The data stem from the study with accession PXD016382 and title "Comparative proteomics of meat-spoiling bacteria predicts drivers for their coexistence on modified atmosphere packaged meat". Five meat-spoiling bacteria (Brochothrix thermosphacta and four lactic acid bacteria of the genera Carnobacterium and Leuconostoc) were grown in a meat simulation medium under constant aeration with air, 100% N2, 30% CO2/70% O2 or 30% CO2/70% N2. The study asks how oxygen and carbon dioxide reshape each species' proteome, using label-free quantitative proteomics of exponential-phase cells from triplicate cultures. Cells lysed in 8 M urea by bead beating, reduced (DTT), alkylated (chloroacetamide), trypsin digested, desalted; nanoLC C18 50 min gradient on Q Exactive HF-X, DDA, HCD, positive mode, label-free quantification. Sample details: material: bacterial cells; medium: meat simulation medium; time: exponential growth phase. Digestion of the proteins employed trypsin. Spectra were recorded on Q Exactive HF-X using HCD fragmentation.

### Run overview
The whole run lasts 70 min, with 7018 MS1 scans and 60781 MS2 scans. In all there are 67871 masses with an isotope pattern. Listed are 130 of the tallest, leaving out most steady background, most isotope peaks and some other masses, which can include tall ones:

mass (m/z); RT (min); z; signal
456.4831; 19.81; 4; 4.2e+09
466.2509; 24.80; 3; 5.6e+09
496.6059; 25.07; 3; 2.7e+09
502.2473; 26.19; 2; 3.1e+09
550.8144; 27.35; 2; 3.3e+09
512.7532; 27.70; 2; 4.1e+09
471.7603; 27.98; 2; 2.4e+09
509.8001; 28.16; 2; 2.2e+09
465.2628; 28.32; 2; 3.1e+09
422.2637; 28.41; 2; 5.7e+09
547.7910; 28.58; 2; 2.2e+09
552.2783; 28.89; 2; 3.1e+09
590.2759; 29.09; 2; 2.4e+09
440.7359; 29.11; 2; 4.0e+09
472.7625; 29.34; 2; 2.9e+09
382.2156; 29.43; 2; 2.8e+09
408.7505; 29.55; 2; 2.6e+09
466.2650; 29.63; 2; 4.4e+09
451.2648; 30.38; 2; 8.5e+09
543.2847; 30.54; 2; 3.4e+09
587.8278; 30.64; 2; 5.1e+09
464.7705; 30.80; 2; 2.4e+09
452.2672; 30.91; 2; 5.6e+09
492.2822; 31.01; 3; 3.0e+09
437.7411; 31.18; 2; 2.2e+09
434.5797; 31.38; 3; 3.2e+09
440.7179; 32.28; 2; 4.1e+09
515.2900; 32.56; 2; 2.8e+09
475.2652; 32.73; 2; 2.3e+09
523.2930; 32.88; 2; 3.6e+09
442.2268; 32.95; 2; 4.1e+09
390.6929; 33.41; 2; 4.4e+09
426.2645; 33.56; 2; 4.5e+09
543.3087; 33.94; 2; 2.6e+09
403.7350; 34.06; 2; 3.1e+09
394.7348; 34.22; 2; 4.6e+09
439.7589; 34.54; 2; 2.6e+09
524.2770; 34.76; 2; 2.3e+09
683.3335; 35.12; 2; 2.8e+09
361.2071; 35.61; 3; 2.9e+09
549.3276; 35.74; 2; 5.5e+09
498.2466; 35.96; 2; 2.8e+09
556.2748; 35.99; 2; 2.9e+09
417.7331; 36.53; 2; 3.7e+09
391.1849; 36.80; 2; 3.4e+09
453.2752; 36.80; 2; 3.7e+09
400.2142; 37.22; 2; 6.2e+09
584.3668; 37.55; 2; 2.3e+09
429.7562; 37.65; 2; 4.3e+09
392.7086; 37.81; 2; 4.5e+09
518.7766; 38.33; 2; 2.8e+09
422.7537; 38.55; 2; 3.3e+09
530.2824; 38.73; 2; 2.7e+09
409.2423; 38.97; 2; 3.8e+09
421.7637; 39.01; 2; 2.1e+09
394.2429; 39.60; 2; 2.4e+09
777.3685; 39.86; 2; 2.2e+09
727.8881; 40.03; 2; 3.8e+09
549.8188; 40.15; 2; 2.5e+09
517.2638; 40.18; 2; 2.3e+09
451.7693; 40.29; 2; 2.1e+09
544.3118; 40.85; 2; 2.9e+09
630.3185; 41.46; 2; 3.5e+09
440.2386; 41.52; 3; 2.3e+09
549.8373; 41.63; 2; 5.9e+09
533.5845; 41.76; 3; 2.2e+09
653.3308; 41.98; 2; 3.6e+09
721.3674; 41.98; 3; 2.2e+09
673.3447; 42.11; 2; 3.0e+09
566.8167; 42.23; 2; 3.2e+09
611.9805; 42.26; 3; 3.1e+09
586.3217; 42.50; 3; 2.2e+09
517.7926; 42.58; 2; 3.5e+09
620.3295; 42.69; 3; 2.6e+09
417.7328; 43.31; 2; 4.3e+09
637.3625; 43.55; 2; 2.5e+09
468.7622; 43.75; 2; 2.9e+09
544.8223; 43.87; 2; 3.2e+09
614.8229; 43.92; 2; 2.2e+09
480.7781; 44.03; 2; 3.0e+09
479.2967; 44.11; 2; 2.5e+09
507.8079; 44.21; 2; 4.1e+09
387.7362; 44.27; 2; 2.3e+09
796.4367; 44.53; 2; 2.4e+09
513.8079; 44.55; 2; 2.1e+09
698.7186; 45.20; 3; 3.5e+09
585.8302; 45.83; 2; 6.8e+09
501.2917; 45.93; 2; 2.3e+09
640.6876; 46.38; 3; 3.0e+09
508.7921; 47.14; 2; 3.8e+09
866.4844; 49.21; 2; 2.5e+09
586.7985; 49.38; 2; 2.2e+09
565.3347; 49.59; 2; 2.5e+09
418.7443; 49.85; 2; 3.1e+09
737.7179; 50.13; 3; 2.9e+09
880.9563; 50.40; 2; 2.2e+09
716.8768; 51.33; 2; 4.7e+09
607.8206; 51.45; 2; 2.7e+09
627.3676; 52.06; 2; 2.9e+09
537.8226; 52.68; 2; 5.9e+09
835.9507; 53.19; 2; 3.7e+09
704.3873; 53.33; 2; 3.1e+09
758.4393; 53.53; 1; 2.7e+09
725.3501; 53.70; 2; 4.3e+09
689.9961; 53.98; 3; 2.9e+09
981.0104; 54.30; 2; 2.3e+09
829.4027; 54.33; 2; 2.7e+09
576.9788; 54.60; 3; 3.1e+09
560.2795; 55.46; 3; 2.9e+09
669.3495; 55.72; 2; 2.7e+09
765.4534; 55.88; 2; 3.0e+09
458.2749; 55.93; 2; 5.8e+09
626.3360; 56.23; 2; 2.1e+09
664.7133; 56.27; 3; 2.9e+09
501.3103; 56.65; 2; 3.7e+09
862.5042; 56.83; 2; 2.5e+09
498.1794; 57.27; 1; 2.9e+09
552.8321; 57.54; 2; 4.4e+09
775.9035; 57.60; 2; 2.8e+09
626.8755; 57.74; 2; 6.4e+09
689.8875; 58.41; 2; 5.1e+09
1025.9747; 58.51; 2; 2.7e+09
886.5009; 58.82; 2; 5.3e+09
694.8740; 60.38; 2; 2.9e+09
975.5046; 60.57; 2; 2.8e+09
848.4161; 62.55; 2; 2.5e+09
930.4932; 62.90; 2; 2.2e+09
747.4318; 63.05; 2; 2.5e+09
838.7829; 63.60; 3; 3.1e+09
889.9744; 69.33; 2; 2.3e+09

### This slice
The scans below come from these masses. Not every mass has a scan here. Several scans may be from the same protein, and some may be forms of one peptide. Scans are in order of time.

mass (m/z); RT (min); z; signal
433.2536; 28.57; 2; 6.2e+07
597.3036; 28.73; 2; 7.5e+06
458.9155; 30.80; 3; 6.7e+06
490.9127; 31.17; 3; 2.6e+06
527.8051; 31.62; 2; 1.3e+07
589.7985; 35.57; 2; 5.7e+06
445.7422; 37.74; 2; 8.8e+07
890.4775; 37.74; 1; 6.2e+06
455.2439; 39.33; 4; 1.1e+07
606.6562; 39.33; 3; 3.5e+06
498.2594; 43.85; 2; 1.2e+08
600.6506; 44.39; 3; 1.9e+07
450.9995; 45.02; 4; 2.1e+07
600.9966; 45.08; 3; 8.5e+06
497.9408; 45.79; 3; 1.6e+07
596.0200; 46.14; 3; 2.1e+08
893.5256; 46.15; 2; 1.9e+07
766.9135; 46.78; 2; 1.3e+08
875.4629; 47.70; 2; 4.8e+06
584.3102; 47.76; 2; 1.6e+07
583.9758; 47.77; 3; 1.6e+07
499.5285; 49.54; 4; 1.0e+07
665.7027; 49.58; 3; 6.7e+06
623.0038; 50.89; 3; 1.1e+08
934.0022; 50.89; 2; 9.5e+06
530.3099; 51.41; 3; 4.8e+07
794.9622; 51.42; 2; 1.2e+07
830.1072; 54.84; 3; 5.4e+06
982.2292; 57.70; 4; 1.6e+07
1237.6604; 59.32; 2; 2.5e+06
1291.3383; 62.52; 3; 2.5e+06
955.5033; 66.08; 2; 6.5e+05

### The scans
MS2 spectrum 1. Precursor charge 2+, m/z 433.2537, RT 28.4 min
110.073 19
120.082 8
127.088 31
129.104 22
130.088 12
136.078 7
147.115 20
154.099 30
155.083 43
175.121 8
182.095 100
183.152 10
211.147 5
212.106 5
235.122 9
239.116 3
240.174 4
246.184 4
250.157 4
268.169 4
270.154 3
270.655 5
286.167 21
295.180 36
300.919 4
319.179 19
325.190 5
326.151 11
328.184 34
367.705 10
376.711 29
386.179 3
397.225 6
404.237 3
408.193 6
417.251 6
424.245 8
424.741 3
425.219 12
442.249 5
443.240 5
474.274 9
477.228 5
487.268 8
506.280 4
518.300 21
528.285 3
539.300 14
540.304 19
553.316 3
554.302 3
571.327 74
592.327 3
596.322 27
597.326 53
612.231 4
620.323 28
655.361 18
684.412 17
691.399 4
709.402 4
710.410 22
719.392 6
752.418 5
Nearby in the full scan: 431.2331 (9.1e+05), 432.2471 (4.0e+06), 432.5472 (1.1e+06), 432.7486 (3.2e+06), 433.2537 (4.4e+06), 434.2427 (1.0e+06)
Peak identities: 110.07 is imm H, 175.12 is y1, 183.15 is a2, 211.15 is b2, 319.18 is y5-H2O²⁺, 328.18 is y5²⁺, 367.71 is y6-H2O²⁺, 376.71 is y6²⁺, 417.25 is y3, 424.25 is p-H2O²⁺, 424.74 is p-NH3²⁺, 518.30 is y4, 655.36 is y5, 752.42 is y6
Proposed peptide: LPHTLER, probability 95%
Source protein: Catabolite control protein A (ccpA, A0AB35G072)

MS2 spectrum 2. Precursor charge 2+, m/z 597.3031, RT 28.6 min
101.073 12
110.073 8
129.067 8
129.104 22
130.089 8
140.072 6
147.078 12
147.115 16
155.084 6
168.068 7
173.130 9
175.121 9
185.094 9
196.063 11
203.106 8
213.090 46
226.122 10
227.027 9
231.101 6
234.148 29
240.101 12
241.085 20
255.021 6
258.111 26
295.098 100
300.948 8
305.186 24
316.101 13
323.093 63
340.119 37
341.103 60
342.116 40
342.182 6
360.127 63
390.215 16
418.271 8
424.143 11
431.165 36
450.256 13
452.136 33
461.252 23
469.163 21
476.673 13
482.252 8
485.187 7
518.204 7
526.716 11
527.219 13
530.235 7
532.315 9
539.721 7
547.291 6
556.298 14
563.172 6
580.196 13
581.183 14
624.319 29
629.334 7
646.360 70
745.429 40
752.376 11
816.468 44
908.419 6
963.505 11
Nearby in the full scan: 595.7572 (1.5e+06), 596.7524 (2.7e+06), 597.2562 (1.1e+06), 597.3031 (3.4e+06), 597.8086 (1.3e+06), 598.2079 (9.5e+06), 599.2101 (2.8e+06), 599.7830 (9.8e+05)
Peak identities: 129.10 is y1-H2O, 130.09 is y1-NH3, 147.12 is y1, 203.11 is a2, 213.09 is b2-H2O, 231.10 is b2, 234.15 is y2, 305.19 is y3, 342.18 is int. NNL, 360.13 is b3-H2O, 418.27 is y4, 431.17 is b4-H2O, 450.26 is y9-CH4SO²⁺, 482.25 is y9²⁺, 530.24 is b5-H2O, 532.32 is y5, 629.33 is y6-NH3, 646.36 is y6, 745.43 is y7, 816.47 is y8, 963.51 is y9
Proposed peptide: ETM[Oxidation]AVNNLASK, probability 99%
Source protein: Catabolite control protein A (ccpA, A0AB35G072)

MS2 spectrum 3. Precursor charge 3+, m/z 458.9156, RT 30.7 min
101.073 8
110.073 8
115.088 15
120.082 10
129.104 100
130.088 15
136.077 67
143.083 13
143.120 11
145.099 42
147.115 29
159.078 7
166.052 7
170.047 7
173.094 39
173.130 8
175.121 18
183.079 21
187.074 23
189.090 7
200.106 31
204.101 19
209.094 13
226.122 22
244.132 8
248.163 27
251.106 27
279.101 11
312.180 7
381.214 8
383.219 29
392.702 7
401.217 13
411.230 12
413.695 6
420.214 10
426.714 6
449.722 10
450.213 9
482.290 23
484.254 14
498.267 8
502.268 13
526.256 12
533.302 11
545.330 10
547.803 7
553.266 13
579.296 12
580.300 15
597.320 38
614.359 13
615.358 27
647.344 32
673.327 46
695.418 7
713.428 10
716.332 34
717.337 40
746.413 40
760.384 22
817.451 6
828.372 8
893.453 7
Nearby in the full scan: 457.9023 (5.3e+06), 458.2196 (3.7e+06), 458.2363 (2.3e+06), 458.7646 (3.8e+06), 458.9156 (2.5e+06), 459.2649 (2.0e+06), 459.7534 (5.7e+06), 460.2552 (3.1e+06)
Peak identities: 110.07 is imm H, 136.08 is imm Y, 175.12 is y1, 226.12 is b2-NH3, 312.18 is y2, 383.22 is y3, 401.22 is b4, 482.29 is y4, 484.25 is b5-H2O, 502.27 is b5, 580.30 is y5-NH3, 597.32 is y5, 615.36 is b6, 760.38 is y6, 893.45 is b8
Proposed peptide: KNSATIYDVAHR, probability 99%
Source protein: Catabolite control protein A (ccpA, A0AB35G072)
Probable co-eluting peptide: TAVNLGDTK (2+, m/z 459.75): 147.12 is y1, 173.09 is b2, 248.16 is y2, 420.21 is y4, 533.30 is y5, 647.34 is y6, 746.41 is y7, 817.45 is y8

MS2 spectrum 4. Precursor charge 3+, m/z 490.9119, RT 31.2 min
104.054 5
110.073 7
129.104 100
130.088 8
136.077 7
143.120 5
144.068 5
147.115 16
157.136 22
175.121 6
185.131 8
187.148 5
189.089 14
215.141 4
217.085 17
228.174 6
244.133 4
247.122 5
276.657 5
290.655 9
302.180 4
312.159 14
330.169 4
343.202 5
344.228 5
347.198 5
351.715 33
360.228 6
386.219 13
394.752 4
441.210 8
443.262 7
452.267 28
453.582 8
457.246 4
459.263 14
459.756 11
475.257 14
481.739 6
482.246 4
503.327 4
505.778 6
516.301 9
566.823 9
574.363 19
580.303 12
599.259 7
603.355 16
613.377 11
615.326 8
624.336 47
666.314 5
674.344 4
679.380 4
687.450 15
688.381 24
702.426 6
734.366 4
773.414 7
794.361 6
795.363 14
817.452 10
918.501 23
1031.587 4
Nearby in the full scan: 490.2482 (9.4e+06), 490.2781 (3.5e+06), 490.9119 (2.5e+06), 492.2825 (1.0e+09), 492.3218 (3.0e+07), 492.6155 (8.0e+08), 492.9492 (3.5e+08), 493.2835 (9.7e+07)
Peak identities: -
Proposed peptide: unassigned

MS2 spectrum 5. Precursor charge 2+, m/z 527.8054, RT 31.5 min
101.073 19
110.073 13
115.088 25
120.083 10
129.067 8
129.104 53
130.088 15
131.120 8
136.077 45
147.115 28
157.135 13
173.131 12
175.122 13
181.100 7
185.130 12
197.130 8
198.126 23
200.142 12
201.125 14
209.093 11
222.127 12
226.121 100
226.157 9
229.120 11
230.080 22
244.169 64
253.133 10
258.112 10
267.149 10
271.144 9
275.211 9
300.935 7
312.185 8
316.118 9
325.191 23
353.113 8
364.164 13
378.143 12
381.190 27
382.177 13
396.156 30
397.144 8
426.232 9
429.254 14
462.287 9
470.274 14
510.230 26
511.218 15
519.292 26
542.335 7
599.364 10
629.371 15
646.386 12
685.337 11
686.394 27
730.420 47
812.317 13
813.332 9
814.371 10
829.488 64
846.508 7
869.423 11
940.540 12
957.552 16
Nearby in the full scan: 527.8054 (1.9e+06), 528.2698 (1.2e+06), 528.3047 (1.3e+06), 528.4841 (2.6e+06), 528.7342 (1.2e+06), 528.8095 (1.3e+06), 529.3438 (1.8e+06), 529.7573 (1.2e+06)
Peak identities: 101.07 is imm Q, 129.10 is y1-H2O, 130.09 is y1-NH3, 147.12 is y1, 198.13 is a2, 209.09 is b2-NH3, 226.12 is b2, 226.16 is y2-H2O, 244.17 is y2, 325.19 is b3, 429.25 is y4, 470.27 is y9-H2O²⁺, 519.29 is p-NH3²⁺, 542.34 is y5, 629.37 is y6, 730.42 is y7, 829.49 is y8, 957.55 is y9
Proposed peptide: PQVTSIGQPK, probability 99%
Source protein: Catabolite control protein A (ccpA, A0AB35G072)

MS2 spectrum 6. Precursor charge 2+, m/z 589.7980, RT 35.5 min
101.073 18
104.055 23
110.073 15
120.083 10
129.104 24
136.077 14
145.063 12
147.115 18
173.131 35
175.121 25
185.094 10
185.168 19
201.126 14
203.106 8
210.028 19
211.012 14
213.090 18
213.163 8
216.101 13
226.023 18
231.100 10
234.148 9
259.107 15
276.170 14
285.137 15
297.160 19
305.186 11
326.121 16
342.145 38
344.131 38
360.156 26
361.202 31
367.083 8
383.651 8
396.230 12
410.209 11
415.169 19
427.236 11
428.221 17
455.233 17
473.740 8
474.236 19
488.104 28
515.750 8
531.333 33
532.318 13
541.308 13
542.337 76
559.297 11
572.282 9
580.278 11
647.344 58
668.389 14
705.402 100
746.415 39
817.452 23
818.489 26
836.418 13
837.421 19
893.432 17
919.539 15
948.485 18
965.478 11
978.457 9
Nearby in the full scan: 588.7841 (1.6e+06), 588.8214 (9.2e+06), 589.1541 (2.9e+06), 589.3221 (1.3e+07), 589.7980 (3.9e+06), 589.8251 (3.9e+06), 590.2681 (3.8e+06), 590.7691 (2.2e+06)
Relative to scan 2, this peptide measures about 15.01 Da lighter. Shared peaks include scan 2's b2, y1, y2, y3 and y5. Shifted by that mass: that scan's y9 to 948.49.
Peak identities: 104.06 is imm M, 129.10 is y1-H2O, 147.12 is y1, 203.11 is a2, 213.09 is b2-H2O, 231.10 is b2, 234.15 is y2, 305.19 is y3, 344.13 is b3-H2O, 415.17 is b4-H2O, 532.32 is y5, 647.34 is y6, 746.42 is y7, 817.45 is y8, 948.49 is y9
Proposed peptide: ETMAVN[Deamidated]NLASK, probability 95% / ETMAVNN[Deamidated]LASK, probability 5%
Localization is not certain.
Source protein: Catabolite control protein A (ccpA, A0AB35G072)

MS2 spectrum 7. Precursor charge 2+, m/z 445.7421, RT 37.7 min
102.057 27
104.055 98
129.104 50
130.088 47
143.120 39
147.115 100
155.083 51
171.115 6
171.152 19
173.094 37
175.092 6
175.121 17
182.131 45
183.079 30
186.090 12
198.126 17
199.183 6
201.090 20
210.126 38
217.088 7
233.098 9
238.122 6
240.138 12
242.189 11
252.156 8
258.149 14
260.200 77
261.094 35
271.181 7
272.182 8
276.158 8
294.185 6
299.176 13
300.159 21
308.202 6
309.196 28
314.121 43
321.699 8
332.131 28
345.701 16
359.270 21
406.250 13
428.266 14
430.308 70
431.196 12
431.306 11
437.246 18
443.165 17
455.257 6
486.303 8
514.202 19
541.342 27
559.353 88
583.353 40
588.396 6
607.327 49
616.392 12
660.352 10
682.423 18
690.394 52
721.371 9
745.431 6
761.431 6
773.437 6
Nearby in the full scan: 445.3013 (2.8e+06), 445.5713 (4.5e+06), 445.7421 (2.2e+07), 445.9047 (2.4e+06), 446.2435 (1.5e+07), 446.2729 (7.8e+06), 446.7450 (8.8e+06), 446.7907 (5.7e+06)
Peak identities: 102.06 is a1, 104.06 is imm M, 129.10 is y1-H2O, 130.09 is y1-NH3, 143.12 is int. AV-CO, 147.12 is y1, 171.12 is int. AV, 173.09 is a2, 183.08 is b2-H2O, 201.09 is b2, 233.10 is int. ME-CO, 242.19 is y2-H2O, 260.20 is y2, 261.09 is int. ME, 300.16 is int. EAV, 314.12 is b3-H2O, 332.13 is b3, 345.70 is y6²⁺, 359.27 is y3, 430.31 is y4, 443.17 is b4-H2O, 514.20 is b5-H2O, 541.34 is y5-H2O, 559.35 is y5, 690.39 is y6, 761.43 is y7
Proposed peptide: EAMEAVIK, probability 99%
Source protein: Catabolite control protein A (ccpA, A0AB35G072)

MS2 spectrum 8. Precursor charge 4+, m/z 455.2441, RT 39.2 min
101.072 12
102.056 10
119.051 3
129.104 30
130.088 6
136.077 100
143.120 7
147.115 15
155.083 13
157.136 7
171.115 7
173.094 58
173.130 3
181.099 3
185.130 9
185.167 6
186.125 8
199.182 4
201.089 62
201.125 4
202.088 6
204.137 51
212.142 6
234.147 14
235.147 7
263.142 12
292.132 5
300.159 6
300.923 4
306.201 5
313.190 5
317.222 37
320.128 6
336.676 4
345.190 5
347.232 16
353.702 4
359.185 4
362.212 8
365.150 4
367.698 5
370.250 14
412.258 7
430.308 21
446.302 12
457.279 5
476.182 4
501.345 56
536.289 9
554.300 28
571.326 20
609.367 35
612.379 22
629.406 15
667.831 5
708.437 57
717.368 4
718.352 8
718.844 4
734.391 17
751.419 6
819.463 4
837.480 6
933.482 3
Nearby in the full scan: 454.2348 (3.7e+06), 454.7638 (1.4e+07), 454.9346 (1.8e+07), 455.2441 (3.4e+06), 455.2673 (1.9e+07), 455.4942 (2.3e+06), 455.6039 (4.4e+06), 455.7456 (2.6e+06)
Peak identities: -
Proposed peptide: unidentified

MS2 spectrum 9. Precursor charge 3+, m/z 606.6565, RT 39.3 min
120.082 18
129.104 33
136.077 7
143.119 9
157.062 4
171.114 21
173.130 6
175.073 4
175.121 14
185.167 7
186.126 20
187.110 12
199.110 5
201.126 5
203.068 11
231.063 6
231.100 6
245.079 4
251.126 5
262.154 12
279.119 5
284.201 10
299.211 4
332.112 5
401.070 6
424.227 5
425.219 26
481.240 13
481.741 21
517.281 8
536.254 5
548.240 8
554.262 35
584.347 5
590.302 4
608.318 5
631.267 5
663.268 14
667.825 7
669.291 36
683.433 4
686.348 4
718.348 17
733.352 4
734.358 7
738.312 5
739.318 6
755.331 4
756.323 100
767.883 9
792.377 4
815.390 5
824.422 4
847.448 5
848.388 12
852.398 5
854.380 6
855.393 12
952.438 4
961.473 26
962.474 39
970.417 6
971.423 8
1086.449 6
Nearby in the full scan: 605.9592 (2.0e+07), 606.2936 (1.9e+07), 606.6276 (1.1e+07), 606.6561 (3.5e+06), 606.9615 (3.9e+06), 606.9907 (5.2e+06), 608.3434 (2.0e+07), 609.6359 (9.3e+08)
Peak identities: 143.12 is a2, 171.11 is b2, 175.12 is y1, 284.20 is b3, 631.27 is y5, 667.83 is y12²⁺, 686.35 is y13-CH4SO²⁺, 718.35 is y13²⁺, 767.88 is y14²⁺, 815.39 is y7, 824.42 is y15²⁺
Proposed peptide: VAIVTGPVEHAIN[Deamidated]GM[Oxidation]HR, probability 80%
Source protein: Catabolite control protein A (ccpA, A0AB35G072), if the peptide is right

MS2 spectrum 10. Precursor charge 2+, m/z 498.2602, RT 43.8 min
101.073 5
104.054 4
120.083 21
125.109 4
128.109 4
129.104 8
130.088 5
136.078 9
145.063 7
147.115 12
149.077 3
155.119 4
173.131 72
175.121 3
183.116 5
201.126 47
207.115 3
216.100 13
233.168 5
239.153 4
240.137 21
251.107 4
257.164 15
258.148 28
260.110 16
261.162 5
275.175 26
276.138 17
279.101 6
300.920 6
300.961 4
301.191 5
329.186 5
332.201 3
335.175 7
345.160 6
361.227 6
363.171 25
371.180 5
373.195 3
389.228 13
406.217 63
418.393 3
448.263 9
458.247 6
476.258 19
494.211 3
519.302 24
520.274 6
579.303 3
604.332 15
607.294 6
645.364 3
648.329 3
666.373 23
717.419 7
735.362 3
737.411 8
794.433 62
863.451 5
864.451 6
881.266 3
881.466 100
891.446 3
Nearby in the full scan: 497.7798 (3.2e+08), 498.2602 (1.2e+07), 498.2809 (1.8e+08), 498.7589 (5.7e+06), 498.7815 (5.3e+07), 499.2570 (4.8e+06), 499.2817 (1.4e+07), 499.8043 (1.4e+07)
Peak identities: 104.05 is imm M, 136.08 is imm Y, 175.12 is y1, 251.11 is a2, 279.10 is b2, 604.33 is y6, 717.42 is y7
Proposed peptide: YDIGAVAMR, probability 90%
Source protein: Catabolite control protein A (ccpA, A0AB35G072)
Probable co-eluting peptide: ISGAFIMQK (2+, m/z 497.78): 147.12 is y1, 201.13 is b2, 258.15 is b3, 275.18 is y2, 329.19 is b4, 406.22 is y3, 476.26 is b5, 519.30 is y4, 666.37 is y5, 737.41 is y6, 794.43 is y7, 881.47 is y8

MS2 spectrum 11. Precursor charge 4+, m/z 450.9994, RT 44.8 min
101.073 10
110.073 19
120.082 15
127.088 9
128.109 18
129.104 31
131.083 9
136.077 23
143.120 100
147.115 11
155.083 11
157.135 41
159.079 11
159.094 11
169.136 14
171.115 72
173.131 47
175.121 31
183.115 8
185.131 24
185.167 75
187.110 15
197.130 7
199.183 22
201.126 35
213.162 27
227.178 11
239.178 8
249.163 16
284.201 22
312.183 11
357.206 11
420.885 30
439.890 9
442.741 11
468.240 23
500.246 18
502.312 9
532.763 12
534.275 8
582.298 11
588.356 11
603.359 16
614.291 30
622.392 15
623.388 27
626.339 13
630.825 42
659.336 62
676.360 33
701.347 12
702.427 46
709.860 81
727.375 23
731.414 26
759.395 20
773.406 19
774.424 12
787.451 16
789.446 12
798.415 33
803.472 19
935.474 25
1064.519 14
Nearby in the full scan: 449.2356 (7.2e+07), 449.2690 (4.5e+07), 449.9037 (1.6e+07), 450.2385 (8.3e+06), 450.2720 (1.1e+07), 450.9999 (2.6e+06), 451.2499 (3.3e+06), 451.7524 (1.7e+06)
Peak identities: 110.07 is imm H, 127.09 is int. GP-CO, 131.08 is int. TG-CO, 143.12 is a2, 155.08 is int. GP, 157.14 is int. AI-CO, 159.08 is int. TG, 169.14 is int. PV-CO, 171.12 is b2, 173.13 is int. VT-CO, 175.12 is y1, 183.12 is int. VT-H2O, 185.13 is int. AI, 185.17 is int. IV-CO, 197.13 is int. PV, 201.13 is int. VT, 213.16 is int. IV, 284.20 is b3, 312.18 is y2, 420.89 is y11³⁺, 439.89 is y12³⁺, 468.24 is y8²⁺, 500.25 is y4, 532.76 is y9²⁺, 534.28 is int. PVEHA, 582.30 is y10²⁺, 614.29 is y5, 630.83 is y11²⁺, 659.34 is y12²⁺, 701.35 is y13-NH3²⁺, 709.86 is y13²⁺, 727.38 is y6, 759.40 is y14²⁺, 798.42 is y7, 935.47 is y8, 1064.52 is y9
Proposed peptide: VAIVTGPVEHAINGMHR, probability 99%
Source protein: Catabolite control protein A (ccpA, A0AB35G072)

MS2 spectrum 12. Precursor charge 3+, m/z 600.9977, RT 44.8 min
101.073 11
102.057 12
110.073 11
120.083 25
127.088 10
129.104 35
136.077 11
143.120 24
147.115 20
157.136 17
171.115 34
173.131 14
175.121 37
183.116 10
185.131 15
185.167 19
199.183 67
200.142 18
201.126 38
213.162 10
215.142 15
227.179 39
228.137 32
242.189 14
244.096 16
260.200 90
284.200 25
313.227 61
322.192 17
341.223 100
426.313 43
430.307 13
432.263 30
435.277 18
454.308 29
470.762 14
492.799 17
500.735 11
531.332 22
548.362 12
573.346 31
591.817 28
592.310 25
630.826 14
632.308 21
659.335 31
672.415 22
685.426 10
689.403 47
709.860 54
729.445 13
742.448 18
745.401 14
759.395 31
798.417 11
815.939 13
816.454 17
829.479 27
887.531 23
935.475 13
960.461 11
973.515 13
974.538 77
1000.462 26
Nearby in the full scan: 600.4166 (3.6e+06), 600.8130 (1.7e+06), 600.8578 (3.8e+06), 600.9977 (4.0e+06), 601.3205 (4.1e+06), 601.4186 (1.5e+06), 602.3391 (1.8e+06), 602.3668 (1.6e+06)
The same neutral mass as scan 11, at another charge and at about the same time. The peaks in common include scan 11's b3, y1, y7, y8, y11²⁺, y12²⁺, y13²⁺ and y14²⁺.
Peak identities: 102.06 is imm E, 110.07 is imm H, 143.12 is a2, 171.12 is b2, 175.12 is y1, 284.20 is b3, 630.83 is y11²⁺, 659.34 is y12²⁺, 709.86 is y13²⁺, 745.40 is b15²⁺, 759.40 is y14²⁺, 798.42 is y7, 815.94 is y15²⁺, 935.48 is y8
Proposed peptide: VAIVTGPVEHAINGMHR, probability 99%
Source protein: Catabolite control protein A (ccpA, A0AB35G072)

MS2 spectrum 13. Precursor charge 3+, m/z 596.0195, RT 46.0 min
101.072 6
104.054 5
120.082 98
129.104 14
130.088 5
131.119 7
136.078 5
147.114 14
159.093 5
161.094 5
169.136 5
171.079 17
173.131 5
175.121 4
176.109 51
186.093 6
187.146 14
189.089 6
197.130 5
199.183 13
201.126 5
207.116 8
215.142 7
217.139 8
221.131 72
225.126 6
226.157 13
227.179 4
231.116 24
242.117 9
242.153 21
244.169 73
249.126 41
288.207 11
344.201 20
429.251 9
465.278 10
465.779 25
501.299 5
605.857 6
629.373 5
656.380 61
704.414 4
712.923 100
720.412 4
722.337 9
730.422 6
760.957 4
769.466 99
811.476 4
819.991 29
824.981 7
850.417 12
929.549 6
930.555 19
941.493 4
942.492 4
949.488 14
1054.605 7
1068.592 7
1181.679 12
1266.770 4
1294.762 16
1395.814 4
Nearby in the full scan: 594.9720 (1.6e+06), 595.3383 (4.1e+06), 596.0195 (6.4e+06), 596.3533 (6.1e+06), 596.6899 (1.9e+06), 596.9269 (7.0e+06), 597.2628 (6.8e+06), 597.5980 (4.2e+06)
Compared with scan 5, this peptide measures about 731.44 Da heavier. Recurring here: scan 5's y1, y2, y4, y6 and y7.
Peak identities: 101.07 is imm Q, 120.08 is imm F, 129.10 is y1-H2O, 130.09 is y1-NH3, 147.11 is y1, 161.09 is int. TS-CO, 171.08 is int. TS-H2O, 173.13 is int. VT-CO, 187.15 is int. TI-CO, 189.09 is int. TS, 197.13 is int. TI-H2O, 199.18 is int. II-CO, 201.13 is int. VT, 215.14 is int. TI, 221.13 is a2, 226.16 is y2-H2O, 227.18 is int. II, 231.12 is b2-H2O, 244.17 is y2, 249.13 is b2, 344.20 is b3-H2O, 429.25 is y4, 605.86 is y11²⁺, 629.37 is y6, 656.38 is y12²⁺, 704.41 is y13-NH3²⁺, 712.92 is y13²⁺, 730.42 is y7, 760.96 is y14-NH3²⁺, 769.47 is y14²⁺, 811.48 is y8-H2O, 819.99 is y15²⁺, 1054.61 is y10
Proposed peptide: FTIITRPQVTSIGQPK, probability 99%
Source protein: Catabolite control protein A (ccpA, A0AB35G072)

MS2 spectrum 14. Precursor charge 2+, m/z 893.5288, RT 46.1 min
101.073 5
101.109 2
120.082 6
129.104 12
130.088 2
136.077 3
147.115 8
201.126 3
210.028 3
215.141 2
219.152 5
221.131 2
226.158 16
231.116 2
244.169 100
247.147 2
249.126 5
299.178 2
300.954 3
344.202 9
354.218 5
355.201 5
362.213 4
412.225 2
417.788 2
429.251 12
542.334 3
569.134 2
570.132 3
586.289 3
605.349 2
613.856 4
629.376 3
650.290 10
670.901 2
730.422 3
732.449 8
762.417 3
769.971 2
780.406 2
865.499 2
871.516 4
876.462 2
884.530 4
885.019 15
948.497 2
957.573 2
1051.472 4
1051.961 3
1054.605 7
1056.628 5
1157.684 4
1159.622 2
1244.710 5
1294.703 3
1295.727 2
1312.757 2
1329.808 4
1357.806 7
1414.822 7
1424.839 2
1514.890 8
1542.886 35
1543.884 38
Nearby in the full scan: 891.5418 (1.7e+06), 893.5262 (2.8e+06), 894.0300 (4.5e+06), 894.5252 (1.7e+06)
The same neutral mass as scan 13, at another charge and at about the same time. Shared peaks include that scan's b2, y1, y2, y4, y6, y7 and y10.
Peak identities: 101.07 is imm Q, 101.11 is imm K, 120.08 is imm F, 129.10 is y1-H2O, 130.09 is y1-NH3, 147.12 is y1, 201.13 is int. VT, 215.14 is int. TI, 221.13 is a2, 226.16 is y2-H2O, 231.12 is b2-H2O, 244.17 is y2, 249.13 is b2, 344.20 is b3-H2O, 354.22 is y3-H2O, 355.20 is y3-NH3, 362.21 is b3, 412.23 is y4-NH3, 429.25 is y4, 542.33 is y5, 613.86 is b11-H2O²⁺, 629.38 is y6, 730.42 is y7, 732.45 is b6, 884.53 is p-H2O²⁺, 885.02 is p-NH3²⁺, 957.57 is b8, 1054.61 is y10, 1056.63 is b9, 1157.68 is b10, 1244.71 is b11, 1329.81 is a12, 1357.81 is b12, 1414.82 is b13, 1424.84 is y13, 1514.89 is a14, 1542.89 is b14, 1543.88 is b14 M+1
Proposed peptide: FTIITRPQVTSIGQPK, probability 99%
Source protein: Catabolite control protein A (ccpA, A0AB35G072)

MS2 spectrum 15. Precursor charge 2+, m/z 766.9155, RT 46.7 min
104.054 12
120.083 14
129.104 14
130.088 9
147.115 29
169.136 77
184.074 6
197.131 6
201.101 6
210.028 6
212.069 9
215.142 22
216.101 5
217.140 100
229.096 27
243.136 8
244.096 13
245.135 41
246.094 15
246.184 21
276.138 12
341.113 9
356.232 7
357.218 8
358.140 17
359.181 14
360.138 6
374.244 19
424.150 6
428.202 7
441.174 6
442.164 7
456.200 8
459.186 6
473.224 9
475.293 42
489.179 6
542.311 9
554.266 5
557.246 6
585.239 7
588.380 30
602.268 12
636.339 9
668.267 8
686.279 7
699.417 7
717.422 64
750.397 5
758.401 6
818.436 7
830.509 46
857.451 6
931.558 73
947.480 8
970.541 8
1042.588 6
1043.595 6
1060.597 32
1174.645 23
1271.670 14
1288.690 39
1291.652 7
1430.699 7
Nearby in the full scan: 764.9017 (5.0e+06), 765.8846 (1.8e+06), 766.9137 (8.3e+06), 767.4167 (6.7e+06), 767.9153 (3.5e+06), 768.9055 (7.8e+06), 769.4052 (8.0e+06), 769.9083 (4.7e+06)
Peak identities: 104.05 is imm M, 129.10 is y1-H2O, 130.09 is y1-NH3, 147.12 is y1, 197.13 is int. TI-H2O, 201.10 is int. NN-CO, 215.14 is int. TI, 216.10 is int. NE-CO, 217.14 is a2, 229.10 is int. NN, 243.14 is int. IE, 244.10 is int. NE, 245.14 is b2, 246.09 is int. MN, 246.18 is y2, 356.23 is y3-H2O, 357.22 is y3-NH3, 358.14 is int. NNE, 359.18 is b3, 360.14 is int. MNN, 374.24 is y3, 456.20 is b4-NH3, 459.19 is int. NNET, 473.22 is b4, 475.29 is y4, 489.18 is int. MNNE, 585.24 is b5-NH3, 588.38 is y5, 602.27 is b5, 636.34 is y11-NH3²⁺, 699.42 is y6-H2O, 717.42 is y6, 758.40 is p-NH3²⁺, 830.51 is y7, 931.56 is y8, 1042.59 is y9-H2O, 1043.60 is y9-H2O M+1, 1060.60 is y9, 1174.65 is y10, 1271.67 is y11-NH3, 1288.69 is y11
Proposed peptide: LMNNETIELTQVK, probability 99%
Source protein: Catabolite control protein A (ccpA, A0AB35G072)

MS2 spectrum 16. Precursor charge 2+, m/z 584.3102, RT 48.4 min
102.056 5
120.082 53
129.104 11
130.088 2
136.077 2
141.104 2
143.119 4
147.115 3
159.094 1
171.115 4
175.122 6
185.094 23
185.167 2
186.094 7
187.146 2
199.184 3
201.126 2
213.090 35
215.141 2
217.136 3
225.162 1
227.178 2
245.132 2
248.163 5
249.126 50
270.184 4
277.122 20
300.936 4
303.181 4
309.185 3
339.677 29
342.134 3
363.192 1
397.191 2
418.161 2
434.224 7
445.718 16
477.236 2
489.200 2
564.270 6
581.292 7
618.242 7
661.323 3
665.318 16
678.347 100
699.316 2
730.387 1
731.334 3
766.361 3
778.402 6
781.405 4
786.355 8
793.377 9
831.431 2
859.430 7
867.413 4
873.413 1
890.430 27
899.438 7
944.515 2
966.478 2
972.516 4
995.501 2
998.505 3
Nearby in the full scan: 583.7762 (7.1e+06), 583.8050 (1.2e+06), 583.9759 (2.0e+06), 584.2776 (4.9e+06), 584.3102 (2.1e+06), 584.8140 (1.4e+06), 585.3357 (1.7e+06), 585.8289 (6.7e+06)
Peak identities: 102.06 is imm E, 120.08 is imm F, 129.10 is y1-H2O, 130.09 is y1-NH3, 147.12 is y1, 248.16 is y2, 249.13 is a2, 277.12 is b2, 363.19 is y3, 418.16 is int. TSND, 477.24 is y4, 564.27 is y5, 665.32 is y6, 778.40 is y7
Proposed peptide: FEIITSNDTK, probability 90%
Source protein: Catabolite control protein A (ccpA, A0AB35G072)

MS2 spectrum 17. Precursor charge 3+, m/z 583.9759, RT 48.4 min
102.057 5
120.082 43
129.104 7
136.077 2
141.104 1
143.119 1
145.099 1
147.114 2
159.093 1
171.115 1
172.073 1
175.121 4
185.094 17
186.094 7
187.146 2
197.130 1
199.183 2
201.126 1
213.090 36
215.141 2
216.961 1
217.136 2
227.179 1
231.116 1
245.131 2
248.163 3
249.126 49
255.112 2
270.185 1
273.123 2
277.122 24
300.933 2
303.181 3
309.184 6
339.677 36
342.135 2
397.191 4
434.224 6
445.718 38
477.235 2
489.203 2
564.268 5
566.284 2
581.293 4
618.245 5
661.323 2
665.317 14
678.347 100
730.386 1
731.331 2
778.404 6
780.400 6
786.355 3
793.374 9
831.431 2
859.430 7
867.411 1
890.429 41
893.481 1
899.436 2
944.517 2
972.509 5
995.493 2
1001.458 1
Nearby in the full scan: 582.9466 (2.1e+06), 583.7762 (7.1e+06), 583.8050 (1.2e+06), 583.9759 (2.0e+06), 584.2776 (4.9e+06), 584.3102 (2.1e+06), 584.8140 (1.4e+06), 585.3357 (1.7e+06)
Relative to scan 16, this peptide measures about 582.30 Da heavier. Shared peaks include scan 16's y1, y2, y4, y5, y6 and y7. Moved by the same mass: scan 16's b2 to 859.43 (b7 here).
Peak identities: 102.06 is imm E, 120.08 is imm F, 129.10 is y1-H2O, 147.11 is y1, 248.16 is y2, 477.24 is y4, 564.27 is y5, 566.28 is b5-NH3, 665.32 is y6, 730.39 is b6, 778.40 is y7, 831.43 is a7, 859.43 is b7, 944.52 is a8, 972.51 is b8
Proposed peptide: KIPEDFEIITSNDTK, probability 99%
Source protein: Catabolite control protein A (ccpA, A0AB35G072)
Probable co-eluting peptide: FEPDPFMQR (2+, m/z 583.78): 175.12 is y1, 277.12 is b2, 303.18 is y2, 434.22 is y3, 489.20 is b4, 581.29 is y4, 678.35 is y5, 793.37 is y6, 890.43 is y7

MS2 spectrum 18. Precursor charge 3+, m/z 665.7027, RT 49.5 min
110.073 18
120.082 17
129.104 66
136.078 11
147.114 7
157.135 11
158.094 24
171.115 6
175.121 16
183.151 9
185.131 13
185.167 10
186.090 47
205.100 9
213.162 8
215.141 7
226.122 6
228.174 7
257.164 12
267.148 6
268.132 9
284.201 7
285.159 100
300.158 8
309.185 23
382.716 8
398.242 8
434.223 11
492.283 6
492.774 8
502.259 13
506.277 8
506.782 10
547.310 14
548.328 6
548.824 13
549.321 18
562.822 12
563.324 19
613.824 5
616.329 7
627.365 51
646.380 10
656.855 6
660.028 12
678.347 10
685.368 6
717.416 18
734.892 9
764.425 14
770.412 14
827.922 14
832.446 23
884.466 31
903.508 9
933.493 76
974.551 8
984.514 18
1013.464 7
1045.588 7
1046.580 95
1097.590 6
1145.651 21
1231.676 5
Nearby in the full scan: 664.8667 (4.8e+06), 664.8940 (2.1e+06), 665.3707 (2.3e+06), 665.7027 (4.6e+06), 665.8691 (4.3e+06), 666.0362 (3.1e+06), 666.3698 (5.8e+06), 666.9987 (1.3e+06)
Peak identities: 110.07 is imm H, 136.08 is imm Y, 158.09 is y1-NH3, 175.12 is y1, 228.17 is b2, 285.16 is int. NAV, 300.16 is int. LDA, 382.72 is y7²⁺, 613.82 is y11²⁺, 627.37 is y6, 660.03 is p-NH3³⁺, 678.35 is y12²⁺, 734.89 is y13²⁺, 764.43 is y7, 770.41 is y14²⁺, 827.92 is y15²⁺, 884.47 is y16²⁺, 984.51 is y9, 1097.59 is y10, 1231.68 is b11
Proposed peptide: KVLDAIEELGYHPNAVAR, probability 99%
Source protein: Catabolite control protein A (ccpA, A0AB35G072)

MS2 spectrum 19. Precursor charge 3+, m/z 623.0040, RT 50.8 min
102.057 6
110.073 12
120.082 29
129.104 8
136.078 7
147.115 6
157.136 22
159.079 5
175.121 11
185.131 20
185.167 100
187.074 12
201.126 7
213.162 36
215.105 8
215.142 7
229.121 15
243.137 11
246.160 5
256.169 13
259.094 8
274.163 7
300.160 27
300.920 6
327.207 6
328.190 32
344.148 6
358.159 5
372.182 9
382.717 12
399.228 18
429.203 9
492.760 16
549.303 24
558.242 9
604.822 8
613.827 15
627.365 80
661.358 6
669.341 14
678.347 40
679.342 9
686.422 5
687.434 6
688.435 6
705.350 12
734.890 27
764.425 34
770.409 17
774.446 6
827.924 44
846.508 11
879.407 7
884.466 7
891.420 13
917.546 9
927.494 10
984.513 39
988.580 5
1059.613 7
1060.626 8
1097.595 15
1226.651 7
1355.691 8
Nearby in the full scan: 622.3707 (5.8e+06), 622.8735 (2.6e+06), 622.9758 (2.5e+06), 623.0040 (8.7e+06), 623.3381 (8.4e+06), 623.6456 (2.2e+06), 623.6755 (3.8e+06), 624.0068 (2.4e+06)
Compared with scan 18, the neutral mass is about 128.10 Da lighter. Shared peaks include that scan's y9, y10, y11²⁺, y12²⁺, y13²⁺, y14²⁺, y15²⁺ and y16²⁺.
Peak identities: 102.06 is imm E, 110.07 is imm H, 136.08 is imm Y, 159.08 is int. DA-CO, 175.12 is y1, 185.17 is a2, 187.07 is int. DA, 201.13 is int. LD-CO, 213.16 is b2, 215.14 is int. IE-CO, 229.12 is int. LD, 243.14 is int. IE, 246.16 is y2, 259.09 is int. EE, 300.16 is int. LDA, 328.19 is b3, 372.18 is int. IEE, 382.72 is y7²⁺, 399.23 is b4, 429.20 is int. DAIE, 492.76 is y9²⁺, 549.30 is y10²⁺, 604.82 is y11-H2O²⁺, 613.83 is y11²⁺, 627.37 is y6, 678.35 is y12²⁺, 734.89 is y13²⁺, 764.43 is y7, 770.41 is y14²⁺, 827.92 is y15²⁺, 884.47 is y16²⁺, 927.49 is y8, 984.51 is y9, 1097.60 is y10, 1226.65 is y11, 1355.69 is y12
Proposed peptide: VLDAIEELGYHPNAVAR, probability 99%
Source protein: Catabolite control protein A (ccpA, A0AB35G072)
Probable co-eluting peptide: ALAAAGLEVTSIK (2+, m/z 622.37): 147.12 is y1, 185.13 is b2, 256.17 is b3, 327.21 is b4, 846.51 is y8, 917.55 is y9, 988.58 is y10, 1059.61 is y11

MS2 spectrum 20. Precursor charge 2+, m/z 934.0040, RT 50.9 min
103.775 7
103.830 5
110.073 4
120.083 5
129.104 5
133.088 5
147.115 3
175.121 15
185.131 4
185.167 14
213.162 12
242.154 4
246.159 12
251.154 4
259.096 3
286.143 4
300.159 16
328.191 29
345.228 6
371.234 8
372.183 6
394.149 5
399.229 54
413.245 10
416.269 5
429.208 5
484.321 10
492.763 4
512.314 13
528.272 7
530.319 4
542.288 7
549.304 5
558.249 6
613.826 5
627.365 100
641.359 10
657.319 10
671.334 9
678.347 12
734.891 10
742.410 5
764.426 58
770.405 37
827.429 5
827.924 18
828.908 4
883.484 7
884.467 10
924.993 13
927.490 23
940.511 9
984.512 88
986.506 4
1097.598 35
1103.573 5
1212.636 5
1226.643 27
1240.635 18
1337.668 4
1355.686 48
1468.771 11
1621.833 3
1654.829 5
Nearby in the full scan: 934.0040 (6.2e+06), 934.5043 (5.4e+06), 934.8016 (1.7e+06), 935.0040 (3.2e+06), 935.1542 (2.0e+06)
Same neutral mass as scan 19, at another charge and at about the same time. Shared peaks include scan 19's y10²⁺, y11, y11²⁺, y12, y12²⁺, y13²⁺, y15²⁺ and y16²⁺.
Peak identities: 110.07 is imm H, 175.12 is y1, 185.13 is int. AI, 185.17 is a2, 213.16 is b2, 242.15 is int. AVA, 246.16 is y2, 259.10 is int. EE, 300.16 is int. LDA, 328.19 is b3, 345.23 is y3, 371.23 is a4, 372.18 is int. IEE, 399.23 is b4, 413.25 is int. LDAI, 416.27 is y4, 484.32 is a5, 492.76 is y9²⁺, 512.31 is b5, 549.30 is y10²⁺, 613.83 is y11²⁺, 627.37 is y6, 641.36 is b6, 678.35 is y12²⁺, 734.89 is y13²⁺, 742.41 is a7, 764.43 is y7, 770.41 is b7, 827.92 is y15²⁺, 883.48 is b8, 884.47 is y16²⁺, 924.99 is p-H2O²⁺, 927.49 is y8, 940.51 is b9, 984.51 is y9, 1097.60 is y10, 1103.57 is b10, 1212.64 is a11, 1226.64 is y11, 1240.64 is b11, 1355.69 is y12, 1468.77 is y13, 1621.83 is b15, 1654.83 is y15
Proposed peptide: VLDAIEELGYHPNAVAR, probability 99%
Source protein: Catabolite control protein A (ccpA, A0AB35G072)

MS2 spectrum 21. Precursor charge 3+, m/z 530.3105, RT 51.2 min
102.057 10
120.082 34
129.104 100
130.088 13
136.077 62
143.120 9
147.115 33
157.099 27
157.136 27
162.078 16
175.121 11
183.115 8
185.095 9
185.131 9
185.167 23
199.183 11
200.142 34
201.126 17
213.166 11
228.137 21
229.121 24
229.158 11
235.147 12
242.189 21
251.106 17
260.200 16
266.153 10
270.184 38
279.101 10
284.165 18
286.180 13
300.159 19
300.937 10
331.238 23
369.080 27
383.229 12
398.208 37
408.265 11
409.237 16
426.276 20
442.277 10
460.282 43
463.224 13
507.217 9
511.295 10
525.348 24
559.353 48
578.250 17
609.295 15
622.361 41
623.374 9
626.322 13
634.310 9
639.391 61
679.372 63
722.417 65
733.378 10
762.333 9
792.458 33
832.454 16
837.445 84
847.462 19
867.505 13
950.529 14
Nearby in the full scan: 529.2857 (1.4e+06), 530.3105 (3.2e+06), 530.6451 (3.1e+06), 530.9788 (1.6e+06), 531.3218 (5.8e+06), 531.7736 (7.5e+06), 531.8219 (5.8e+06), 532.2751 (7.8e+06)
Peak identities: 102.06 is imm E, 129.10 is y1-H2O, 130.09 is y1-NH3, 136.08 is imm Y, 147.12 is y1, 157.10 is int. PS-CO, 157.14 is int. AI-CO, 185.10 is int. PS, 185.13 is int. AI, 200.14 is int. NI-CO, 201.13 is int. ID-CO, 228.14 is int. NI, 229.12 is int. ID, 242.19 is b2, 251.11 is int. DY-CO, 260.20 is y2, 266.15 is int. PSV-H2O, 279.10 is int. DY, 284.17 is int. PSV, 300.16 is int. VEA, 331.24 is y3, 398.21 is int. PSVN, 408.27 is b4-H2O, 426.28 is b4, 460.28 is y4, 463.22 is int. YVEA, 507.22 is int. DYVE, 511.30 is int. PSVNI, 525.35 is b5, 559.35 is y5, 622.36 is b6-NH3, 626.32 is int. PSVNID, 639.39 is b6, 722.42 is y6, 837.45 is y7, 867.51 is b8, 950.53 is y8
Proposed peptide: KLPSVNIDYVEAIK, probability 99%
Source protein: Catabolite control protein A (ccpA, A0AB35G072)

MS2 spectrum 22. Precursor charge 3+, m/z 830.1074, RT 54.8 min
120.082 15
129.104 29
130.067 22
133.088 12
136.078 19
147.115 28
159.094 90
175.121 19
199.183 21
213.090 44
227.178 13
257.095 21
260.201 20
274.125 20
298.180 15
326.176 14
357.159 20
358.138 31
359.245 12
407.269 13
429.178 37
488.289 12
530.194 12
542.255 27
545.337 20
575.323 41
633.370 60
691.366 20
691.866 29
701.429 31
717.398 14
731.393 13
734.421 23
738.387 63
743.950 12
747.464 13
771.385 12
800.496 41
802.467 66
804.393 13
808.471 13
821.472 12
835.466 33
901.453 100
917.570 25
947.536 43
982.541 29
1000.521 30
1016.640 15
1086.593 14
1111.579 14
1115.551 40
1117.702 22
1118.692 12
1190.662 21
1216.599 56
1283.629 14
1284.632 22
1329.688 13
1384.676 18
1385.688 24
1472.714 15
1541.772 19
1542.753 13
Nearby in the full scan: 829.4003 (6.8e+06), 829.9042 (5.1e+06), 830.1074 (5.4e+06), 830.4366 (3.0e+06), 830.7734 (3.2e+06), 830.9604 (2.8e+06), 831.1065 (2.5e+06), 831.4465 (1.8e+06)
Peak identities: 136.08 is imm Y, 175.12 is y1, 326.18 is int. PDI, 359.25 is y3, 488.29 is y4, 542.26 is int. PDITD, 545.34 is b5, 575.32 is y5, 701.43 is b7, 738.39 is y6, 771.39 is y13²⁺, 800.50 is b8, 901.45 is y7, 947.54 is b9, 1000.52 is y8, 1115.55 is y9, 1216.60 is y10, 1329.69 is y11, 1541.77 is y13
Proposed peptide: KTTTIGVVM[Oxidation]PDITDVYYSELAR, probability 99%
Source protein: Catabolite control protein A (ccpA, A0AB35G072)
Probable co-eluting peptide: WSTGDEFTTPEFIK (2+, m/z 829.40): 147.12 is y1, 260.20 is y2, 407.27 is y3, 633.37 is y5, 734.42 is y6, 835.47 is y7, 982.54 is y8, 1111.58 is y9, 1283.63 is y11, 1384.68 is y12

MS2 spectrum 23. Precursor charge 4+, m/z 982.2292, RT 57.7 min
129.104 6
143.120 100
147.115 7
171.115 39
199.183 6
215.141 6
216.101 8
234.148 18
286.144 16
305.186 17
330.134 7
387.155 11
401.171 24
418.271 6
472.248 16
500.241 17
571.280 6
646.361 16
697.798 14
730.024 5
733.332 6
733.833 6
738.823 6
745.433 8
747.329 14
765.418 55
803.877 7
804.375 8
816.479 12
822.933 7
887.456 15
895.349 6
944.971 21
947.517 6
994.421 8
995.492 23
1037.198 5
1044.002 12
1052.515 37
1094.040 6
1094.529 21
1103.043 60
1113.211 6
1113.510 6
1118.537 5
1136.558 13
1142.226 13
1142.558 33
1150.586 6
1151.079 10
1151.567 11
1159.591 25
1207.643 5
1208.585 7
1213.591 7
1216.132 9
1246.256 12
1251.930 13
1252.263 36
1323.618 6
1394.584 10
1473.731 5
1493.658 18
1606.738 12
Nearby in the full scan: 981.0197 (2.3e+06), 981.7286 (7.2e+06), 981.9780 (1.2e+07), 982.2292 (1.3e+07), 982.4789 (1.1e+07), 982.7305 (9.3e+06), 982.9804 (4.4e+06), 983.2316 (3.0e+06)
Peak identities: 129.10 is y1-H2O, 143.12 is a2, 147.12 is y1, 171.12 is b2, 215.14 is int. LT, 216.10 is int. TN, 234.15 is y2, 286.14 is b3, 305.19 is y3, 330.13 is int. DDV, 401.17 is b4, 418.27 is y4, 472.25 is a5, 500.24 is b5, 571.28 is b6, 646.36 is y6, 697.80 is b12²⁺, 738.82 is b13-NH3²⁺, 745.43 is y7, 747.33 is b13²⁺, 765.42 is y14²⁺, 803.88 is b14²⁺, 804.38 is b14²⁺ M+1, 822.93 is y15²⁺, 887.46 is y16²⁺, 944.97 is y17²⁺, 947.52 is y9, 995.49 is y18²⁺, 1044.00 is y19-NH3²⁺, 1052.52 is y19²⁺, 1094.04 is y20-H2O²⁺, 1094.53 is y20-NH3²⁺, 1103.04 is y20²⁺, 1118.54 is y29³⁺, 1142.23 is y30³⁺, 1142.56 is y30³⁺ M+1, 1150.59 is y21-H2O²⁺, 1151.08 is y21-NH3²⁺, 1159.59 is y21²⁺, 1213.59 is y32³⁺, 1216.13 is y22²⁺, 1251.93 is y33³⁺, 1252.26 is y33³⁺ M+1, 1394.58 is b12, 1493.66 is b13, 1606.74 is b14
Proposed peptide: GIDDVANMYHYDVLLTNTDEDPVRETMAVNNLASK isolated at M+2, probability 99%
Source protein: Catabolite control protein A (ccpA, A0AB35G072)

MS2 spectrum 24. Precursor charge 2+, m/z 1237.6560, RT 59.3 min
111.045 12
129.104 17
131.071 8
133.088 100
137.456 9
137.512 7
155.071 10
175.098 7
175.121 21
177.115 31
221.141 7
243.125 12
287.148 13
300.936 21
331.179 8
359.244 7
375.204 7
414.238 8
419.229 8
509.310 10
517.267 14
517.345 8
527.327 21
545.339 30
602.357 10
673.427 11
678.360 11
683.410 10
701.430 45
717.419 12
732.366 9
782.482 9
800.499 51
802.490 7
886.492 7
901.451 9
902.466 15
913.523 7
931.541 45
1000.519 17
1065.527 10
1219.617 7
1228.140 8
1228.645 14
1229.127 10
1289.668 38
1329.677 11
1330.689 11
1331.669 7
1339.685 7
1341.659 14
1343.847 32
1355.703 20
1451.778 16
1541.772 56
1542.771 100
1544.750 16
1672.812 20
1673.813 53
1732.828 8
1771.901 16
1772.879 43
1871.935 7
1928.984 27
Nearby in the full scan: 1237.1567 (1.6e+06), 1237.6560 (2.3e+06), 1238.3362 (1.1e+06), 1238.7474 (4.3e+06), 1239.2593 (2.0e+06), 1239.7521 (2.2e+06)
Peak identities: 175.12 is y1, 359.24 is y3, 414.24 is b4-H2O, 517.35 is a5, 527.33 is b5-H2O, 545.34 is b5, 602.36 is b6, 683.41 is b7-H2O, 701.43 is b7, 782.48 is b8-H2O, 800.50 is b8, 901.45 is y7, 913.52 is b9-H2O, 931.54 is b9, 1000.52 is y8, 1228.14 is p-NH3²⁺, 1228.65 is p-NH3²⁺ M+1, 1329.68 is y11, 1330.69 is y11 M+1, 1541.77 is y13, 1542.77 is y13 M+1, 1672.81 is y14, 1673.81 is y14 M+1, 1771.90 is y15
Proposed peptide: KTTTIGVVMPDITDVYYSELAR isolated at M+2, probability 90%
Source protein: Catabolite control protein A (ccpA, A0AB35G072)

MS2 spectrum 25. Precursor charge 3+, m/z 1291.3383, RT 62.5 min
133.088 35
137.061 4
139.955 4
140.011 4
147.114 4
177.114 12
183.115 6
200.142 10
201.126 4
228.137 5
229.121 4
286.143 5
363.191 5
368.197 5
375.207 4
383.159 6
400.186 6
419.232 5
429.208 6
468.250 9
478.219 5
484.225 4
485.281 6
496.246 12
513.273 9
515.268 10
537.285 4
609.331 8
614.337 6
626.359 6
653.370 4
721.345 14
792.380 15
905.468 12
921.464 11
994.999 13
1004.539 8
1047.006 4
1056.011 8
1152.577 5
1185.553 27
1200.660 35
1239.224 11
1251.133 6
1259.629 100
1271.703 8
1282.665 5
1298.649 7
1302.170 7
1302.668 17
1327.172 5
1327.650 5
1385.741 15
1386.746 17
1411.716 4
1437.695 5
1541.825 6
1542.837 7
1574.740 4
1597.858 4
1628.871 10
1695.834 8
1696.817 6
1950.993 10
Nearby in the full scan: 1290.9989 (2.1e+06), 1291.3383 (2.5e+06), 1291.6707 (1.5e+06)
Peak identities: 147.11 is y1, 183.12 is int. IS-H2O, 200.14 is a2, 201.13 is int. IS, 228.14 is b2, 229.12 is int. LD, 286.14 is int. DGI, 363.19 is y3, 383.16 is b4-NH3, 400.19 is b4, 478.22 is y4, 485.28 is a5, 496.25 is b5-NH3, 513.27 is b5, 609.33 is b6-NH3, 626.36 is b6, 721.35 is y7, 792.38 is y8, 905.47 is y9, 1004.54 is y10, 1056.01 is b19-NH3²⁺, 1200.66 is y12, 1271.70 is y13, 1385.74 is y14, 1386.75 is y14 M+1, 1541.83 is y16, 1542.84 is y16 M+1, 1628.87 is y17
Proposed peptide: QVDGIIFM[Oxidation]GNELDHEVVNTISGVNAPVVLAGSVDSEK isolated at M+3, probability 80%
Source protein: Catabolite control protein A (ccpA, A0AB35G072), if the peptide is right

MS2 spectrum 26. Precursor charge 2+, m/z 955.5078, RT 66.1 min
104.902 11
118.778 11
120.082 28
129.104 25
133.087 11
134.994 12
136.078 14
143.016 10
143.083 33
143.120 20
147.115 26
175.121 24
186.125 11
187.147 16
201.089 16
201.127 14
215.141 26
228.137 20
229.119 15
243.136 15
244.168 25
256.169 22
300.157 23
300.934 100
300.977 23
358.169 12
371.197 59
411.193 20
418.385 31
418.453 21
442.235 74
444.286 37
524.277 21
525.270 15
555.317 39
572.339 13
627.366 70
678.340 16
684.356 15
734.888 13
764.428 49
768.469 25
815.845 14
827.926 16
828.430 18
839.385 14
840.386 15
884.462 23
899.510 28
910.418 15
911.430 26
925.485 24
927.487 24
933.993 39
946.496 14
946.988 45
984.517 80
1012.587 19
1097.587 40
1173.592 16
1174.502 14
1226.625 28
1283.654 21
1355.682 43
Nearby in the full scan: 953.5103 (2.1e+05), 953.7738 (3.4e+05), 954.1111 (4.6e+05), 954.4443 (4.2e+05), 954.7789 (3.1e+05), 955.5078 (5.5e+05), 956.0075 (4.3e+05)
Against scan 20, this peptide measures about 43.01 Da heavier. Shared peaks include that scan's y9, y10, y11, y12, y12²⁺, y13²⁺, y15²⁺ and y16²⁺. Moved by the same mass: that scan's b2 to 256.17, b3 to 371.20, b4 to 442.24, b5 to 555.32, b6 to 684.36.
Peak identities: 136.08 is imm Y, 143.08 is b1, 175.12 is y1, 215.14 is int. IE-CO, 229.12 is int. LD, 243.14 is int. IE, 256.17 is b2, 300.16 is int. LDA, 371.20 is b3, 442.24 is b4, 555.32 is b5, 627.37 is y6, 678.34 is y12²⁺, 684.36 is b6, 734.89 is y13²⁺, 764.43 is y7, 827.93 is y15²⁺, 828.43 is y15²⁺ M+1, 884.46 is y16²⁺, 927.49 is y8, 946.50 is p-H2O²⁺, 946.99 is p-NH3²⁺, 984.52 is y9, 1097.59 is y10, 1226.63 is y11, 1283.65 is b11, 1355.68 is y12
Proposed peptide: [Carbamyl]-VLDAIEELGYHPNAVAR, probability 90%
Source protein: Catabolite control protein A (ccpA, A0AB35G072)

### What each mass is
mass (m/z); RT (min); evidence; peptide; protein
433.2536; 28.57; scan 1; LPHTLER; ccpA
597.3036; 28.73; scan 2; ETM[Oxidation]AVNNLASK; ccpA
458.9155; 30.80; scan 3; KNSATIYDVAHR; ccpA
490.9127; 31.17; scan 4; unassigned; -
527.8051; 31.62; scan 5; PQVTSIGQPK; ccpA
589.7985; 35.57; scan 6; ETMAVN[Deamidated]NLASK (site uncertain); ccpA
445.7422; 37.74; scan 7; EAMEAVIK; ccpA
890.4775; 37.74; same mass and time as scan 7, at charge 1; EAMEAVIK; ccpA
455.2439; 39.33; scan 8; unassigned; -
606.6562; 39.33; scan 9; VAIVTGPVEHAIN[Deamidated]GM[Oxidation]HR (uncertain); ccpA, if the peptide is right
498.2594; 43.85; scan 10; YDIGAVAMR; ccpA
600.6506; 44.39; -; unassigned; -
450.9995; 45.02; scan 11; VAIVTGPVEHAINGMHR; ccpA
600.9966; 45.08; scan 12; VAIVTGPVEHAINGMHR; ccpA
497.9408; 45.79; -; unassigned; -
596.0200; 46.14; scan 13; FTIITRPQVTSIGQPK; ccpA
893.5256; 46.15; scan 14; FTIITRPQVTSIGQPK; ccpA
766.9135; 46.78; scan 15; LMNNETIELTQVK; ccpA
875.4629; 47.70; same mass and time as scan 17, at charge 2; KIPEDFEIITSNDTK; ccpA
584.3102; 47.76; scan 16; FEIITSNDTK; ccpA
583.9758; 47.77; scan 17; KIPEDFEIITSNDTK; ccpA
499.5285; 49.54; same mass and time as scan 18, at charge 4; KVLDAIEELGYHPNAVAR; ccpA
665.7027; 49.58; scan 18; KVLDAIEELGYHPNAVAR; ccpA
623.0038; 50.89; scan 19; VLDAIEELGYHPNAVAR; ccpA
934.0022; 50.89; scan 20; VLDAIEELGYHPNAVAR; ccpA
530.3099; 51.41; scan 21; KLPSVNIDYVEAIK; ccpA
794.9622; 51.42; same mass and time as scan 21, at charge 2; KLPSVNIDYVEAIK; ccpA
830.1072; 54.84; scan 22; KTTTIGVVM[Oxidation]PDITDVYYSELAR; ccpA
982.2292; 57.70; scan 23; GIDDVANMYHYDVLLTNTDEDPVRETMAVNNLASK isolated at M+2; ccpA
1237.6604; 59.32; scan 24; KTTTIGVVMPDITDVYYSELAR isolated at M+2; ccpA
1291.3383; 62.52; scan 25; QVDGIIFM[Oxidation]GNELDHEVVNTISGVNAPVVLAGSVDSEK isolated at M+3 (uncertain); ccpA, if the peptide is right
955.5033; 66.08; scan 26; [Carbamyl]-VLDAIEELGYHPNAVAR; ccpA

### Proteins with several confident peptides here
- Scans 1, 2, 3, 5, 6, 7, 10, 11, 12, 13, 14, 15, 16, 17, 18, 19, 20, 21, 22, 23, 24 and 26: 16 peptides of Catabolite control protein A (ccpA, A0AB35G072). These scans cover residues 4-15, 40-57, 63-119, 157-178, 184-200, 266-305 and 310-329 of its 335 residues. Scans 9 and 25 may belong here too.